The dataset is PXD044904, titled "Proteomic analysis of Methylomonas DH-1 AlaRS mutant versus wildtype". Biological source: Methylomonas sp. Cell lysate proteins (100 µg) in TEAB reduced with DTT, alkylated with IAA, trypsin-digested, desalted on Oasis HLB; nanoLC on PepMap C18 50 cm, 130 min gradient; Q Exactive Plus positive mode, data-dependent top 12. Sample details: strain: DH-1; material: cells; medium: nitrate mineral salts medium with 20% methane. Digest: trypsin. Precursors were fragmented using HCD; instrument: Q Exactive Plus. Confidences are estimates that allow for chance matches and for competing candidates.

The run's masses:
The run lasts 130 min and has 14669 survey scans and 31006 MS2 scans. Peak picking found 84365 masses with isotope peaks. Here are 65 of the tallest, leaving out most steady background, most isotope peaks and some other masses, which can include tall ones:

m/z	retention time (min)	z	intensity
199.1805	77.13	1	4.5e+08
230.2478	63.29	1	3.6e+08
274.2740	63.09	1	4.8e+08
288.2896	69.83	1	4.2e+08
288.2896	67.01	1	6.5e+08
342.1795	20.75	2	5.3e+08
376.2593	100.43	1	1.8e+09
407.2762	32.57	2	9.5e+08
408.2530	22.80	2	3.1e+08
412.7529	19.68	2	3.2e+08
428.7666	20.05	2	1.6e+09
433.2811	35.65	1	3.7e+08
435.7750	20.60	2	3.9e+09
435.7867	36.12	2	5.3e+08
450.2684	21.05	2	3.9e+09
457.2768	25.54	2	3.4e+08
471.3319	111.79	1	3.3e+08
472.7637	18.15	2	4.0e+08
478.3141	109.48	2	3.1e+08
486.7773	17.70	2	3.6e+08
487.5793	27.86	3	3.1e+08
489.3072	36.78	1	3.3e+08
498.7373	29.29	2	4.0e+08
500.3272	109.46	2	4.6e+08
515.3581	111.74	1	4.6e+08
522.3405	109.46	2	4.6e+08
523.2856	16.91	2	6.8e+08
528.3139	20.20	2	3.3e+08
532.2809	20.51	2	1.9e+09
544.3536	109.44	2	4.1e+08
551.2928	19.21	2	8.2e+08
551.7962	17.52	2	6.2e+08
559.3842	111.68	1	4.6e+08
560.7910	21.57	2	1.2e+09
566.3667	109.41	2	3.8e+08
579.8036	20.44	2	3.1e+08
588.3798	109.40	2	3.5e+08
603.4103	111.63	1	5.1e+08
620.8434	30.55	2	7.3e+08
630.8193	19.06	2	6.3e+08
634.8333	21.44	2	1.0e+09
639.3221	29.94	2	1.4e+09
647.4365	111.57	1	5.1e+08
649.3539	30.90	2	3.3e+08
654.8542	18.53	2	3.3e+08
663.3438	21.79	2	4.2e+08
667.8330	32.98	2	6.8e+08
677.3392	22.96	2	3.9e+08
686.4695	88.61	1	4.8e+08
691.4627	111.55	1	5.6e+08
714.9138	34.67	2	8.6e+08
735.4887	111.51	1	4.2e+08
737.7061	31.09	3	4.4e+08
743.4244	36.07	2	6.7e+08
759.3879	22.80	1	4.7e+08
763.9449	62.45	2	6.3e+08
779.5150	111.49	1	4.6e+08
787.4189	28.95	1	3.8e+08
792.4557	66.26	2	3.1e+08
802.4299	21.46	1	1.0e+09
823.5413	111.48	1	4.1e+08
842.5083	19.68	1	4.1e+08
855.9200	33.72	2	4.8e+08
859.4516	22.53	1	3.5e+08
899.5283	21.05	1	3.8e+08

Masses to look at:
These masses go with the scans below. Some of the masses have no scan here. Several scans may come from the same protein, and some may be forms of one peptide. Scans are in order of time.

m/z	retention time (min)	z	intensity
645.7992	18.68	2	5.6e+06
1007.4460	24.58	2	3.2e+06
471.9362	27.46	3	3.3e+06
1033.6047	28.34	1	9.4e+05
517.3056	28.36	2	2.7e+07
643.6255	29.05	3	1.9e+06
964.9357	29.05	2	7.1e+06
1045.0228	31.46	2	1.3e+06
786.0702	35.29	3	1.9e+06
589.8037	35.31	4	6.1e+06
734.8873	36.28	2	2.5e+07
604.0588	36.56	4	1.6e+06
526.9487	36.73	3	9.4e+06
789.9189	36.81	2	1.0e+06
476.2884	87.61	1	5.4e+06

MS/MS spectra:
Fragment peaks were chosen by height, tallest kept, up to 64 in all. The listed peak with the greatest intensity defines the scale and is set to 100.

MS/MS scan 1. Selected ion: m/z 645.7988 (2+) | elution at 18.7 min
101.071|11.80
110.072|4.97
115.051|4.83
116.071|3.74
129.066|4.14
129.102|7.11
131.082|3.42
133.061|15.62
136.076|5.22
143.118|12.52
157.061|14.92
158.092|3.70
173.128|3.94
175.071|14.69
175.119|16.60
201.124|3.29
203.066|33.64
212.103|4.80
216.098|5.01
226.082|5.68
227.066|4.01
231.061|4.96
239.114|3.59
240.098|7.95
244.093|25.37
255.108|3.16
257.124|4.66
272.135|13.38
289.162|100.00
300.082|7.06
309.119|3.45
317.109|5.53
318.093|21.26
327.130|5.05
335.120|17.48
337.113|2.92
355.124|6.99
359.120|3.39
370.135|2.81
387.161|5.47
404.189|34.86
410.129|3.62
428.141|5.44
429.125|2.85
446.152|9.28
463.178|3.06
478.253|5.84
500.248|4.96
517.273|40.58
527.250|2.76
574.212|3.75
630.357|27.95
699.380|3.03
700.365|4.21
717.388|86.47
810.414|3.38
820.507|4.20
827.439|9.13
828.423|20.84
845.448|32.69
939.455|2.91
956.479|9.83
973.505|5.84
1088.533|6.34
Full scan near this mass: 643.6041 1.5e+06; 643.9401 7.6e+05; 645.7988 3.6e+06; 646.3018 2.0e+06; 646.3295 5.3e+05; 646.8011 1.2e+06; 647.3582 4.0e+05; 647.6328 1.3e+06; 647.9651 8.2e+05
Peptide call: SDDQQSLLDNR - 0.99
Annotated peaks: imm Q (101.071); y1-NH3 (158.092); int SL-CO (173.128); a2 (175.071); y1 (175.119); int SL (201.124); b2 (203.066); int QS (216.098); int DD (231.061); int DQ (244.093); int QQ (257.124); y2-NH3 (272.135); y2 (289.162); b3-H2O (300.082); b3 (318.093); int DDQ (359.120); y3-NH3 (387.161); y3 (404.189); b4-H2O (428.141); b4-NH3 (429.125); b4 (446.152); y8-H2O++ (478.253); y4-NH3 (500.248); y4 (517.273); b5 (574.212); y5 (630.357); y6-H2O (699.380); y6-NH3 (700.365); y6 (717.388); y7-H2O (827.439); y7-NH3 (828.423); y7 (845.448); y8-NH3 (956.479); y8 (973.505); y9 (1088.533)

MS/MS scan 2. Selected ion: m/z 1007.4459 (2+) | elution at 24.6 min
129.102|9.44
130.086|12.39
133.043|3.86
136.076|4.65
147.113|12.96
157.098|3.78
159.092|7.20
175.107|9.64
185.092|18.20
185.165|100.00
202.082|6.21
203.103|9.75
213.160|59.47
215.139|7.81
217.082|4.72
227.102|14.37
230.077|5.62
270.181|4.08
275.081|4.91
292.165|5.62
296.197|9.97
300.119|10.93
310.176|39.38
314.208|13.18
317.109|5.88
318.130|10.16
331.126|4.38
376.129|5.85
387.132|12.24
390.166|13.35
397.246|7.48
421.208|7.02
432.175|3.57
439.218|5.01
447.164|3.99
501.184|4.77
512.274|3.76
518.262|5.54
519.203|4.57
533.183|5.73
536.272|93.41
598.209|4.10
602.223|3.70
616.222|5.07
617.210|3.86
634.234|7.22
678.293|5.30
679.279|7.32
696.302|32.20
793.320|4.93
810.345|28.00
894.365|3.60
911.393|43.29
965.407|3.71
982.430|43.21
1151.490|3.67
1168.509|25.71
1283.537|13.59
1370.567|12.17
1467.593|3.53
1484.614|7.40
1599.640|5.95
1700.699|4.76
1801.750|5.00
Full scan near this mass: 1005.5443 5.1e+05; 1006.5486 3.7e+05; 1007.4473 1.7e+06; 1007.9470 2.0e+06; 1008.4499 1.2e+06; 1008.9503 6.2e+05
Peptide call: VITTDNSDWATNC[Carbamidomethyl]PEYK - 0.99
Annotated peaks: y1-H2O (129.102); y1-NH3 (130.086); imm C(cam) (133.043); imm Y (136.076); y1 (147.113); imm W (159.092); int TT-CO (175.107); int TT-H2O (185.092); a2 (185.165); int NS (202.082); int TT (203.103); b2 (213.160); int IT (215.139); int TD (217.082); int PE (227.102); int DN (230.077); int NC[Carbamidomethyl] (275.081); y2-H2O (292.165); b3-H2O (296.197); int TTD-H2O (300.119); y2 (310.176); b3 (314.208); int DNS (317.109); int TTD (318.130); int TDN (331.126); int TNC[Carbamidomethyl] (376.129); int C[Carbamidomethyl]PE (387.132); int PEY (390.166); b4-H2O (397.246); y3-H2O (421.208); int TTDN (432.175); y3 (439.218); int ATNC[Carbamidomethyl] (447.164); b5-H2O (512.274); y4-H2O (518.262); y4 (536.272); y5-H2O (678.293); y5-NH3 (679.279); y5 (696.302); y6-NH3 (793.320); y6 (810.345); y7-NH3 (894.365); y7 (911.393); y8-NH3 (965.407); y8 (982.430); y9-NH3 (1151.490); y9 (1168.509); y10 (1283.537); y11 (1370.567); y12-NH3 (1467.593); y12 (1484.614); y13 (1599.640); y14 (1700.699)

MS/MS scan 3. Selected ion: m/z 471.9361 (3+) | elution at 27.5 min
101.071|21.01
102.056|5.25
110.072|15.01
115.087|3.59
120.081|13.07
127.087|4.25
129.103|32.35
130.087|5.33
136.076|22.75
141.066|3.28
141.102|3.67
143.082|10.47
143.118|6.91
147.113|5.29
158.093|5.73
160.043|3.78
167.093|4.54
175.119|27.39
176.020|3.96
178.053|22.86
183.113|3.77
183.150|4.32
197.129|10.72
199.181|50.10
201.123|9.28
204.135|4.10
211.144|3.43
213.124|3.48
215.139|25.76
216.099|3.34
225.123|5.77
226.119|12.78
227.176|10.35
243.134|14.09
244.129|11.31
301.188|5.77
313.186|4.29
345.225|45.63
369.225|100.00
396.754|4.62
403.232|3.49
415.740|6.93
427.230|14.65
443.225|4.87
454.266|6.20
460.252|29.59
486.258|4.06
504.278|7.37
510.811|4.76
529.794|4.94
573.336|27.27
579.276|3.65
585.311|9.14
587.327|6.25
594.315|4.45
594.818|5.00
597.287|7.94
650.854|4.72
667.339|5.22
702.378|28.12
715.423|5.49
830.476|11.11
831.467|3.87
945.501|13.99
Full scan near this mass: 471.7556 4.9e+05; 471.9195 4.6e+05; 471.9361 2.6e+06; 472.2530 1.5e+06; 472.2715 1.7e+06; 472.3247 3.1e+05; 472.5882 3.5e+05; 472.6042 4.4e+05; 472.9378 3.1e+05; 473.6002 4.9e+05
Peptide call: IIELDKELN[Deamidated]GLR - 0.98
Annotated peaks: imm E (102.056); y1-NH3 (158.093); y1 (175.119); a2 (199.181); b2 (227.176); y3 (345.225); y7++ (415.740); y4-NH3 (443.225); y4 (460.252); int ELDK (486.258); y9++ (529.794); y5 (573.336); y10-H2O++ (585.311); y10++ (594.315); y10++ M+1 (594.818); y11++ (650.854); y6 (702.378); y7 (830.476); y8 (945.501)

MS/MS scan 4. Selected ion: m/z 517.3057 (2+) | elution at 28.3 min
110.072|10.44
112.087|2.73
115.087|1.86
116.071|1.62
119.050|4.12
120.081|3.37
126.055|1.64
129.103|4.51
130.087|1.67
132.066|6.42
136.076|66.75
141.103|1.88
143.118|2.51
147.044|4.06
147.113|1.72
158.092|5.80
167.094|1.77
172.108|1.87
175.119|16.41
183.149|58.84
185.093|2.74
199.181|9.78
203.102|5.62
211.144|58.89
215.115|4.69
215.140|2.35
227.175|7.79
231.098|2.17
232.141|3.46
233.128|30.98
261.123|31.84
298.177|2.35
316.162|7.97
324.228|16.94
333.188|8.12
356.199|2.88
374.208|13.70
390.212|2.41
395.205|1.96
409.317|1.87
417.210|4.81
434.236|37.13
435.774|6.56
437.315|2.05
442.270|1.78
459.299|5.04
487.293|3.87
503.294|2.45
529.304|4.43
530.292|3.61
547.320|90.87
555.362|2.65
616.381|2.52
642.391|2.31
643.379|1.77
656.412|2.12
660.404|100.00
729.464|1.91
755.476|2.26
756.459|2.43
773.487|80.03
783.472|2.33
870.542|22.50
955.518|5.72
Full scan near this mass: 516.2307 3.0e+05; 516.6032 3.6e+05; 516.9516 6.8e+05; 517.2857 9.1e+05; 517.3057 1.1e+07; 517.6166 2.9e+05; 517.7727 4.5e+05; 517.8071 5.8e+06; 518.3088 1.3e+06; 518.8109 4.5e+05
Peptide call: YPLILTTGR - 0.99
Annotated peaks: imm R-NH3 (112.087); imm Y (136.076); y1-NH3 (158.092); y1 (175.119); int PL-CO (183.149); int TT-H2O (185.093); int LI-CO (199.181); int TT (203.102); int PL (211.144); y2-NH3 (215.115); int LT (215.140); int LI (227.175); y2 (232.141); a2 (233.128); b2 (261.123); y3-NH3 (316.162); int PLI (324.228); y3 (333.188); b3-H2O (356.199); b3 (374.208); y4-NH3 (417.210); y4 (434.236); y8++ (435.774); int PLIL (437.315); a4 (459.299); b4 (487.293); y5-H2O (529.304); y5-NH3 (530.292); y5 (547.320); y6-H2O (642.391); y6-NH3 (643.379); y6 (660.404); y7-H2O (755.476); y7-NH3 (756.459); y7 (773.487); y8 (870.542)

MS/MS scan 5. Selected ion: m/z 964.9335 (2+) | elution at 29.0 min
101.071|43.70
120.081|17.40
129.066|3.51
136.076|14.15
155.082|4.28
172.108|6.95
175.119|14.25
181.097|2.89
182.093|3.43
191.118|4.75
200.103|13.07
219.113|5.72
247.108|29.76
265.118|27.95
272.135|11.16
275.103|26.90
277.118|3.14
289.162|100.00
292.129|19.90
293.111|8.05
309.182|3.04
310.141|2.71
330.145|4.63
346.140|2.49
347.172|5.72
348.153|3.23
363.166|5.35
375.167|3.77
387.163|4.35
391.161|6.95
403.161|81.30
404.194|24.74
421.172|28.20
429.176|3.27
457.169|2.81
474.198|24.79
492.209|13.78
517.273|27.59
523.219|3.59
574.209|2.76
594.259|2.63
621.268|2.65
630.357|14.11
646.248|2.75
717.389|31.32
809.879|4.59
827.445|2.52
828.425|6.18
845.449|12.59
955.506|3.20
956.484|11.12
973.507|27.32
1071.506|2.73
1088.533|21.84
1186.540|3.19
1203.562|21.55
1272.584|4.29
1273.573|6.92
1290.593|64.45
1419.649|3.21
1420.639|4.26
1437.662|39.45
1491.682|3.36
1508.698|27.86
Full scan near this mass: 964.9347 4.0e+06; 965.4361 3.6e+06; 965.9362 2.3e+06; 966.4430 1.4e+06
Against scan 1, this peptide measures about 638.27 Da heavier. Shared peaks include scan 1's y1, y2, y4, y5, y6, y7, y8 and y9.
Peptide call: EYQAFSDDQQSLLDNR - 0.99
Annotated peaks: imm Q (101.071); imm F (120.081); imm Y (136.076); int QA-CO (172.108); y1 (175.119); int AF-CO (191.118); int QA (200.103); int AF (219.113); a2 (265.118); y2-NH3 (272.135); b2-H2O (275.103); y2 (289.162); int YQ (292.129); b2 (293.111); int QAF (347.172); int YQA (363.166); y3-NH3 (387.163); b3-H2O (403.161); b3 (421.172); b4-H2O (474.198); b4 (492.209); y4 (517.273); b5-H2O (621.268); y5 (630.357); y6 (717.389); y14-H2O++ (809.879); y7-H2O (827.445); y7-NH3 (828.425); y7 (845.449); y8-NH3 (956.484); y8 (973.507); y9-NH3 (1071.506); y9 (1088.533); y10-NH3 (1186.540); y10 (1203.562); y11-H2O (1272.584); y11-NH3 (1273.573); y11 (1290.593); y12-H2O (1419.649); y12-NH3 (1420.639); y12 (1437.662); y13-NH3 (1491.682); y13 (1508.698)

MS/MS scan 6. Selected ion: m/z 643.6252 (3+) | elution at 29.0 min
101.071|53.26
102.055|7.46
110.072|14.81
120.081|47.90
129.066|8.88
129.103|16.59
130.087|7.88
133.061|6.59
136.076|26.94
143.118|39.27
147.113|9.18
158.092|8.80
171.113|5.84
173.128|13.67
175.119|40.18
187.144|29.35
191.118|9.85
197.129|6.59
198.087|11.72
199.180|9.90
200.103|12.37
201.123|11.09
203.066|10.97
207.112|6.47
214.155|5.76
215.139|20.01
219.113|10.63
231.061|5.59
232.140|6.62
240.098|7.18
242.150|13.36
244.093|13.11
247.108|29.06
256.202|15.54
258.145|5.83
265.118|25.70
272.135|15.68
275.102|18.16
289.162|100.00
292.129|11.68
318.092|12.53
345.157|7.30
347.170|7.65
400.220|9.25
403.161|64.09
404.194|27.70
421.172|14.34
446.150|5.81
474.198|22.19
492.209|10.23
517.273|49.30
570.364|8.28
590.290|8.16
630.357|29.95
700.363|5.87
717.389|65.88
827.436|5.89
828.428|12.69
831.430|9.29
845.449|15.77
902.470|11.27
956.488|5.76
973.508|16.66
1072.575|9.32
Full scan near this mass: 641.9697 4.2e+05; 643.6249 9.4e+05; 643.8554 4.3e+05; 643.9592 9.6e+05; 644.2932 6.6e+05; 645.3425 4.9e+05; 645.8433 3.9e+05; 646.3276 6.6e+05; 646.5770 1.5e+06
Same neutral mass as scan 5, at another charge and at about the same time. Shared peaks include that scan's b4, y1, y2, y4, y5, y6, y7 and y8.
Peptide call: EYQAFSDDQQSLLDNR - 0.99
Annotated peaks: imm Q (101.071); a1 (102.055); imm F (120.081); imm Y (136.076); y1-NH3 (158.092); int SL-CO (173.128); y1 (175.119); int AF-CO (191.118); int QA (200.103); int SL (201.123); int SD (203.066); int AF (219.113); int DD (231.061); int DQ (244.093); a2 (265.118); y2-NH3 (272.135); b2-H2O (275.102); y2 (289.162); int YQ (292.129); int SDD (318.092); int QAF (347.170); b3-H2O (403.161); b3 (421.172); int SDDQ (446.150); b4-H2O (474.198); b4 (492.209); y4 (517.273); y5 (630.357); y6-NH3 (700.363); y6 (717.389); y7-H2O (827.436); y7-NH3 (828.428); y7 (845.449); y8-NH3 (956.488); y8 (973.508)

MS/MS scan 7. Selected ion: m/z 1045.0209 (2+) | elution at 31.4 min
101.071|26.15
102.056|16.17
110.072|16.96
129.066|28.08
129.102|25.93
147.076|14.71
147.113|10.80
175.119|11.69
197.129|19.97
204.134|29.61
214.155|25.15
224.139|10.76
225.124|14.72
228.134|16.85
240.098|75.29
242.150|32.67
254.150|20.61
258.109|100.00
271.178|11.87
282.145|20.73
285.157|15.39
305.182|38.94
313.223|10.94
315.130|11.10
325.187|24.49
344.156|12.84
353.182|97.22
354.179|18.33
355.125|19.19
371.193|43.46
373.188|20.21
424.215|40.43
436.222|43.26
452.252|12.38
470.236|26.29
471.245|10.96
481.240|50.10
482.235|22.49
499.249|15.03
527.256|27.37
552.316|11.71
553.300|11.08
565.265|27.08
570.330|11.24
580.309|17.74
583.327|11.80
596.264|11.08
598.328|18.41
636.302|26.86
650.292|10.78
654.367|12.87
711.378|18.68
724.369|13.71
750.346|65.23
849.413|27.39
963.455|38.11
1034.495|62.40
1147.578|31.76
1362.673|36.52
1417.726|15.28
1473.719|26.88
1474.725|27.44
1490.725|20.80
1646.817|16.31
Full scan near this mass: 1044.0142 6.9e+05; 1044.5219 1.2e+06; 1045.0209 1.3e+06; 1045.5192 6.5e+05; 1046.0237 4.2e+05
Peptide call: EQLAGVQSQIANVNAEMTGK picked at isotope +1 - 0.99
Annotated peaks: imm Q (101.071); a1 (102.056); int AG (129.066); y1-H2O (129.102); y1 (147.113); y2 (204.134); int QL-CO (214.155); int VQ (228.134); b2-H2O (240.098); int QL (242.150); b2 (258.109); int GVQ (285.157); y3 (305.182); int NAE (315.130); int QSQ (344.156); b3-H2O (353.182); b3 (371.193); b4-H2O (424.215); y4 (436.222); b5-H2O (481.240); b5 (499.249); y5 (565.265); b6-H2O (580.309); y6 (636.302); y7 (750.346); y8 (849.413); y9 (963.455); y10 (1034.495); y11 (1147.578); y13 (1362.673); y14 (1490.725); y16 (1646.817)

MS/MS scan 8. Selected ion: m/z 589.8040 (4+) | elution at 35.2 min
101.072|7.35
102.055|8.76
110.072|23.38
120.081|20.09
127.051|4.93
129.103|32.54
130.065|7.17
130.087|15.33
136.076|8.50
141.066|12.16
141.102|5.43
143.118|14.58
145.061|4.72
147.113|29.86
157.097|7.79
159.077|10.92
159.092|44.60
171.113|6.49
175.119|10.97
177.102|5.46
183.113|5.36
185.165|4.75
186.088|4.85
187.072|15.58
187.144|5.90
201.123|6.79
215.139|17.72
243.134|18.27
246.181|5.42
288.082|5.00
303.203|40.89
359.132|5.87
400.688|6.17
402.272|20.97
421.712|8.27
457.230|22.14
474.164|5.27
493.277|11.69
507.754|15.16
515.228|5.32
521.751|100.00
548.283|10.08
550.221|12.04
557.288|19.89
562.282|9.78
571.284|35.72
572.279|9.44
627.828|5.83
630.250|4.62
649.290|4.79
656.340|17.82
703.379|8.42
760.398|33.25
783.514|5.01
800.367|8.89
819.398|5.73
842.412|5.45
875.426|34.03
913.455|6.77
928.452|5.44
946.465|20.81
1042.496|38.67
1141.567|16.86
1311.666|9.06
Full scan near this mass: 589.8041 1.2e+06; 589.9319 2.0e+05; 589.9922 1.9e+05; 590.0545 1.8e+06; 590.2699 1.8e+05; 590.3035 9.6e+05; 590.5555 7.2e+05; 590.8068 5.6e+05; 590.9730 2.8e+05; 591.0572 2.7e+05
Peptide call: LEIHPHDAEVLGVADGDWVGVK - 0.99
Annotated peaks: imm E (102.055); imm H (110.072); y1-H2O (129.103); y1-NH3 (130.087); int LG-CO (143.118); y1 (147.113); int GV (157.097); int DA-CO (159.077); imm W (159.092); int LG (171.113); int DA (187.072); a2 (215.139); b2 (243.134); y2 (246.181); int DGD (288.082); y3 (303.203); int GDW (359.132); y4 (402.272); b7++ (421.712); b8++ (457.230); int DGDW (474.164); b4 (493.277); b9++ (521.751); b10-H2O++ (562.282); b10++ (571.284); b11++ (627.828); int PHDAEV (649.290); b12++ (656.340); y6 (703.379); y7 (760.398); b7 (842.412); y8 (875.426); b8 (913.455); y9-H2O (928.452); y9 (946.465); b9 (1042.496); b10 (1141.567); b12 (1311.666)

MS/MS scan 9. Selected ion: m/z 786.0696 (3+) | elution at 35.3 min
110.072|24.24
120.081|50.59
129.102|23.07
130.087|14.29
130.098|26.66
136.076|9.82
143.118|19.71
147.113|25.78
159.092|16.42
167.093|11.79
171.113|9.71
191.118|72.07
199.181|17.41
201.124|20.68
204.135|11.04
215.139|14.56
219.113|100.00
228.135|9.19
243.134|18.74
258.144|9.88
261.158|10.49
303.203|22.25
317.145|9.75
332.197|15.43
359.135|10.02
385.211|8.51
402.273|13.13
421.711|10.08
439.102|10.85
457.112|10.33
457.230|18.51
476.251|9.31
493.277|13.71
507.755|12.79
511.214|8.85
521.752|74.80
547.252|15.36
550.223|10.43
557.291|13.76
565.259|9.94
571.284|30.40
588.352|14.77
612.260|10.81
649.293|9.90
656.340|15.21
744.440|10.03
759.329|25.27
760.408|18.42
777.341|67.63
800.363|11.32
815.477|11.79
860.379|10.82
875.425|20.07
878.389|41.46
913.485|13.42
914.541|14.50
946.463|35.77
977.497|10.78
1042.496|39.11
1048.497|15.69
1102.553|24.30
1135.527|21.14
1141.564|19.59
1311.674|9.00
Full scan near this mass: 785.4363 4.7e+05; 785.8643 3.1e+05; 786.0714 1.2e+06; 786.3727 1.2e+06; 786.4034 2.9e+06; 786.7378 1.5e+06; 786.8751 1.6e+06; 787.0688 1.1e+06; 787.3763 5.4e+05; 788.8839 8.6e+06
The same neutral mass as scan 8, at another charge and at about the same time. The peaks in common include that scan's b10++, b12, b12++, y1, y3, y4, y8 and y9.
Peptide call: LEIHPHDAEVLGVADGDWVGVK - 0.99
Annotated peaks: imm H (110.072); y1-H2O (129.102); y1-NH3 (130.087); y1 (147.113); imm W (159.092); a2 (215.139); int GVA (228.135); b2 (243.134); y3 (303.203); int GDW (359.135); y4 (402.273); b7++ (421.711); b8++ (457.230); b4 (493.277); b9++ (521.752); int PHDAE (550.223); b10++ (571.284); y5 (588.352); int PHDAEV (649.293); b12++ (656.340); y8 (875.425); y9 (946.463); b9 (1042.496); y11 (1102.553); b10 (1141.564); b12 (1311.674)

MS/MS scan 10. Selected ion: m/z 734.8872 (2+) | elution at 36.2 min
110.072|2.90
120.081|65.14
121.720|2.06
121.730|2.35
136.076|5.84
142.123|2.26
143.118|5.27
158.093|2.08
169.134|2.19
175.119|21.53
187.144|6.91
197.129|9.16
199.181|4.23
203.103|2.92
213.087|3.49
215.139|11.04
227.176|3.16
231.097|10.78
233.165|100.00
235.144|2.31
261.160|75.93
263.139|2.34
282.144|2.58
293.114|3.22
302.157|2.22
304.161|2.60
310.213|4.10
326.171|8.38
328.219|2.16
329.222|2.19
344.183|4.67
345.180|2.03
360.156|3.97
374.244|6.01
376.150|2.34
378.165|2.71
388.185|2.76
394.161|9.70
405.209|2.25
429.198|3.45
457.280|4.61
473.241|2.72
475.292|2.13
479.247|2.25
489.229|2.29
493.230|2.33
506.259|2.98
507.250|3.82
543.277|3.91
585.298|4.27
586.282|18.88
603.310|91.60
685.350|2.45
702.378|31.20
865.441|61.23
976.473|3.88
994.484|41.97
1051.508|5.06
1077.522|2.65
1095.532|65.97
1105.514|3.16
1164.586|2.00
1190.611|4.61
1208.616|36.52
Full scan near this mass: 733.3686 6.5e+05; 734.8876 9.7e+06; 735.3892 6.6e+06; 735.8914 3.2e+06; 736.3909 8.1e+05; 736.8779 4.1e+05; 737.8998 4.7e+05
Peptide call: FLLTEYVPTTER - 0.99
Annotated peaks: imm F (120.081); imm Y (136.076); y1-NH3 (158.093); int VP-CO (169.134); y1 (175.119); int LT-CO (187.144); int VP (197.129); int LL-CO (199.181); int TT (203.103); int TE-H2O (213.087); int LT (215.139); int LL (227.176); int TE (231.097); a2 (233.165); int YV-CO (235.144); b2 (261.160); int YV (263.139); int EY (293.114); y2 (304.161); int LTE-H2O (326.171); int LTE (344.183); b3 (374.244); int TEY-H2O (376.150); y3-NH3 (388.185); int TEY (394.161); y3 (405.209); int PTTE (429.198); b4-H2O (457.280); b4 (475.292); y4-NH3 (489.229); int TEYV (493.230); y4 (506.259); y5-H2O (585.298); y5-NH3 (586.282); y5 (603.310); y6-NH3 (685.350); y6 (702.378); y7 (865.441); y8-H2O (976.473); y8 (994.484); y9-H2O (1077.522); y9 (1095.532); y10-H2O (1190.611); y10 (1208.616)

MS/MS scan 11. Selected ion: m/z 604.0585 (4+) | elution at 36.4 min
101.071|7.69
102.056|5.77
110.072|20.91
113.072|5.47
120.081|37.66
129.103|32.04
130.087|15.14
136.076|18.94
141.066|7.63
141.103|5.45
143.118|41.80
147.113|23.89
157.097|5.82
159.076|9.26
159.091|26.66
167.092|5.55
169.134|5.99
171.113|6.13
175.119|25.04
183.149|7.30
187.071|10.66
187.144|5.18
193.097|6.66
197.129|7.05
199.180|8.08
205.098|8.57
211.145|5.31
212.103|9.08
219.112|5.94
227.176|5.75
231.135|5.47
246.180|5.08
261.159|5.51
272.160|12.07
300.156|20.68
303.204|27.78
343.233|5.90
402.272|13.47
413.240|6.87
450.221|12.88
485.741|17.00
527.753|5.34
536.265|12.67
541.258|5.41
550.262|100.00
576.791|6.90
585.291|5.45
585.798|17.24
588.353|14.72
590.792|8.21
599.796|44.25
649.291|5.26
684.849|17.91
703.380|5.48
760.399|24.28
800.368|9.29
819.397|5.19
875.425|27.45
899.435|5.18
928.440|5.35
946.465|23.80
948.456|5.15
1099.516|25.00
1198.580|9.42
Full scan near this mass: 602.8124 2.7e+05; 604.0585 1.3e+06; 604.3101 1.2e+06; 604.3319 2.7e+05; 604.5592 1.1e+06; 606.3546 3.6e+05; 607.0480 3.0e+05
Against scan 9, this peptide measures about 57.02 Da heavier. Recurring here: that scan's y1, y3, y4, y5, y8 and y9. Shifted by that mass, divided by the ion's charge: scan 9's b2 to 300.156, b7++ to 450.221, b8++ to 485.741, b9 to 1099.516, b9++ to 550.262.
Peptide call: [Carbamidomethyl]-LEIHPHDAEVLGVADGDWVGVK - 0.85; or other - 0.15
Annotated peaks: imm E (102.056); imm H (110.072); y1-H2O (129.103); y1-NH3 (130.087); a1 (143.118); y1 (147.113); int GV (157.097); int DA-CO (159.076); imm W (159.091); b1 (171.113); int DA (187.071); y2 (246.180); a2 (272.160); b2 (300.156); y3 (303.204); y4 (402.272); b3 (413.240); b7++ (450.221); b8++ (485.741); b9-H2O++ (541.258); b9++ (550.262); y5 (588.353); b10-H2O++ (590.792); b10++ (599.796); int PHDAEV (649.291); b12++ (684.849); y6 (703.380); y7 (760.399); y8 (875.425); b7 (899.435); y9 (946.465); b9 (1099.516); b10 (1198.580)

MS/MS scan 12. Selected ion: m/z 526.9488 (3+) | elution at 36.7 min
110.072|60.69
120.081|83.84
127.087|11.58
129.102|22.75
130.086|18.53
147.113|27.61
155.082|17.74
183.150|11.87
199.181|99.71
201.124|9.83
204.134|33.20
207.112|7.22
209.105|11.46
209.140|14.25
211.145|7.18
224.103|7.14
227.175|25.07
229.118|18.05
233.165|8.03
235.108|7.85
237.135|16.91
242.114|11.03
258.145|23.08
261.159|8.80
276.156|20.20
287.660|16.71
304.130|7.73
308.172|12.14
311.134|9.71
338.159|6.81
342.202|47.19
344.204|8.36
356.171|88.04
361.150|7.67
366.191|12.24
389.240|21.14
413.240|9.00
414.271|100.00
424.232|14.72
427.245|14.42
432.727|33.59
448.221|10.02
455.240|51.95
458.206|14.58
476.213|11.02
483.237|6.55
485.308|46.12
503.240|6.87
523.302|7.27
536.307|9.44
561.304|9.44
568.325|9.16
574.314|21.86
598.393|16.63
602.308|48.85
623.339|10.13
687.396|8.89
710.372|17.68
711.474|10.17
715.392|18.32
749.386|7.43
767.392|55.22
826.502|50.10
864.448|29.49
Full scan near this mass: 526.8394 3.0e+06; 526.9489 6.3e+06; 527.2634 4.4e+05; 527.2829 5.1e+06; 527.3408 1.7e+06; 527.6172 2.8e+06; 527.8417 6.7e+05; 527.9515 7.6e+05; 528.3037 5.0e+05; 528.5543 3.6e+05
Peptide call: FAHVFLPGSSFLEK - 0.99
Annotated peaks: imm H (110.072); imm F (120.081); int PG-CO (127.087); y1-H2O (129.102); y1-NH3 (130.086); y1 (147.113); int PG (155.082); int LP-CO (183.150); int SF-CO (207.112); int AH (209.105); int HV-CO (209.140); int LP (211.145); int PGS-H2O (224.103); int FL-CO (233.165); int SF (235.108); int HV (237.135); int PGS (242.114); y2-H2O (258.145); int FL (261.159); y2 (276.156); int AHV (308.172); b3-H2O (338.159); b3 (356.171); y3 (389.240); a4 (427.245); y8++ (432.727); b4 (455.240); int PGSSF (476.213); y4 (536.307); a5 (574.314); b5 (602.308); y5 (623.339); a6 (687.396); y6 (710.372); b6 (715.392); y7-H2O (749.386); y7 (767.392); y8 (864.448)
Probably co-isolated: IIDLIAPIGK [z=2] - y2 (204.134); b2 (227.175); b3 (342.202); y4 (414.271); y5 (485.308); y6 (598.393); y7 (711.474); y8 (826.502)

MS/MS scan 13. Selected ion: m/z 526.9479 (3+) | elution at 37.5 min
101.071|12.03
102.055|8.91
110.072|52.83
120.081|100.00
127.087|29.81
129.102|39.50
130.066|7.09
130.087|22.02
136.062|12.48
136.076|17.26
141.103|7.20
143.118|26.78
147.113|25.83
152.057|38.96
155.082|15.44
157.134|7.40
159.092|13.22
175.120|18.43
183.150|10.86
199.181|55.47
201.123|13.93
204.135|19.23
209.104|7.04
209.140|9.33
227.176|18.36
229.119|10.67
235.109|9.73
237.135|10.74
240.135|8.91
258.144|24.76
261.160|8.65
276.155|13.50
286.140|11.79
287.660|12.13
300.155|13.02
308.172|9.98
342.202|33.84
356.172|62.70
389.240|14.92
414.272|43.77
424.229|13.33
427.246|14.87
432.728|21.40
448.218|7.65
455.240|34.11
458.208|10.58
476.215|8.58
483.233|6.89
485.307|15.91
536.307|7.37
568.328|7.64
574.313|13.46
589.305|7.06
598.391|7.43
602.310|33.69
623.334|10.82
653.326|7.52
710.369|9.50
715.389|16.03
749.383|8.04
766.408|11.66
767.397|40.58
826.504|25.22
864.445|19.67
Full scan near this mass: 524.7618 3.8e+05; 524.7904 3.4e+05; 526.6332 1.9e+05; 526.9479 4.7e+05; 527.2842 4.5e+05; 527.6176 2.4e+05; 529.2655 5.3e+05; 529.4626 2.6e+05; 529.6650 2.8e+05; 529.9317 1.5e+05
Same precursor as scan 12. Shared peaks include scan 12's y2, y3, y4, y5, y6, y7, y8 and y8++.
Peptide call: FAHVFLPGSSFLEK - 0.99
Annotated peaks: imm E (102.055); imm H (110.072); imm F (120.081); int PG-CO (127.087); y1-H2O (129.102); y2-NH3++ (130.066); y1-NH3 (130.087); y1 (147.113); int PG (155.082); int AH (209.104); int HV-CO (209.140); int SF (235.109); int HV (237.135); y2-H2O (258.144); int FL (261.160); y2 (276.155); int AHV (308.172); b3 (356.172); y3 (389.240); a4 (427.246); y8++ (432.728); b4 (455.240); int PGSSF (476.215); y4 (536.307); a5 (574.313); b5 (602.310); y5 (623.334); y6 (710.369); b6 (715.389); y7-H2O (749.383); y7 (767.397); y8 (864.445)

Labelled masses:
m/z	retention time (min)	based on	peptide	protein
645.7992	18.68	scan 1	SDDQQSLLDNR	Formate dehydrogenase (A0AA91I621)
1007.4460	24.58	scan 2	VITTDNSDWATNC[Carbamidomethyl]PEYK	Formate dehydrogenase (A0AA91I621)
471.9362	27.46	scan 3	IIELDKELN[Deamidated]GLR	Enzyme of heme biosynthesis (A0A177ND82)
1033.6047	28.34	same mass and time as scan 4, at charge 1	YPLILTTGR	Formate dehydrogenase (A0AA91I621)
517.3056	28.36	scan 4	YPLILTTGR	Formate dehydrogenase (A0AA91I621)
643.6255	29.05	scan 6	EYQAFSDDQQSLLDNR	Formate dehydrogenase (A0AA91I621)
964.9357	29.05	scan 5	EYQAFSDDQQSLLDNR	Formate dehydrogenase (A0AA91I621)
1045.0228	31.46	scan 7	EQLAGVQSQIANVNAEMTGK picked at isotope +1	Enzyme of heme biosynthesis (A0A177ND82)
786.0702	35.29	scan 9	LEIHPHDAEVLGVADGDWVGVK	Formate dehydrogenase (A0AA91I621)
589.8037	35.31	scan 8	LEIHPHDAEVLGVADGDWVGVK	Formate dehydrogenase (A0AA91I621)
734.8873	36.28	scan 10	FLLTEYVPTTER	Formate dehydrogenase (A0AA91I621)
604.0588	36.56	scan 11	[Carbamidomethyl]-LEIHPHDAEVLGVADGDWVGVK	Formate dehydrogenase (A0AA91I621)
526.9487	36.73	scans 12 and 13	FAHVFLPGSSFLEK	Formate dehydrogenase (A0AA91I621)
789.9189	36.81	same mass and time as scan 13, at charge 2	FAHVFLPGSSFLEK	Formate dehydrogenase (A0AA91I621)
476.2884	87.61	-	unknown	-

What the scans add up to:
- Scans 1, 2, 4, 5, 6, 8, 9, 10, 11, 12 and 13: 7 peptides of Formate dehydrogenase (A1356_08805, A0AA91I621, Methylomonas koyamae). These scans cover residues 678-691, 792-803, 808-816, 841-862, 896-912 and 930-945 of its 950 residues.
- Scans 3 and 7: 2 peptides of Enzyme of heme biosynthesis (A1507_13675, A0A177ND82, Methylomonas koyamae). These scans cover residues 64-95 of its 385 residues.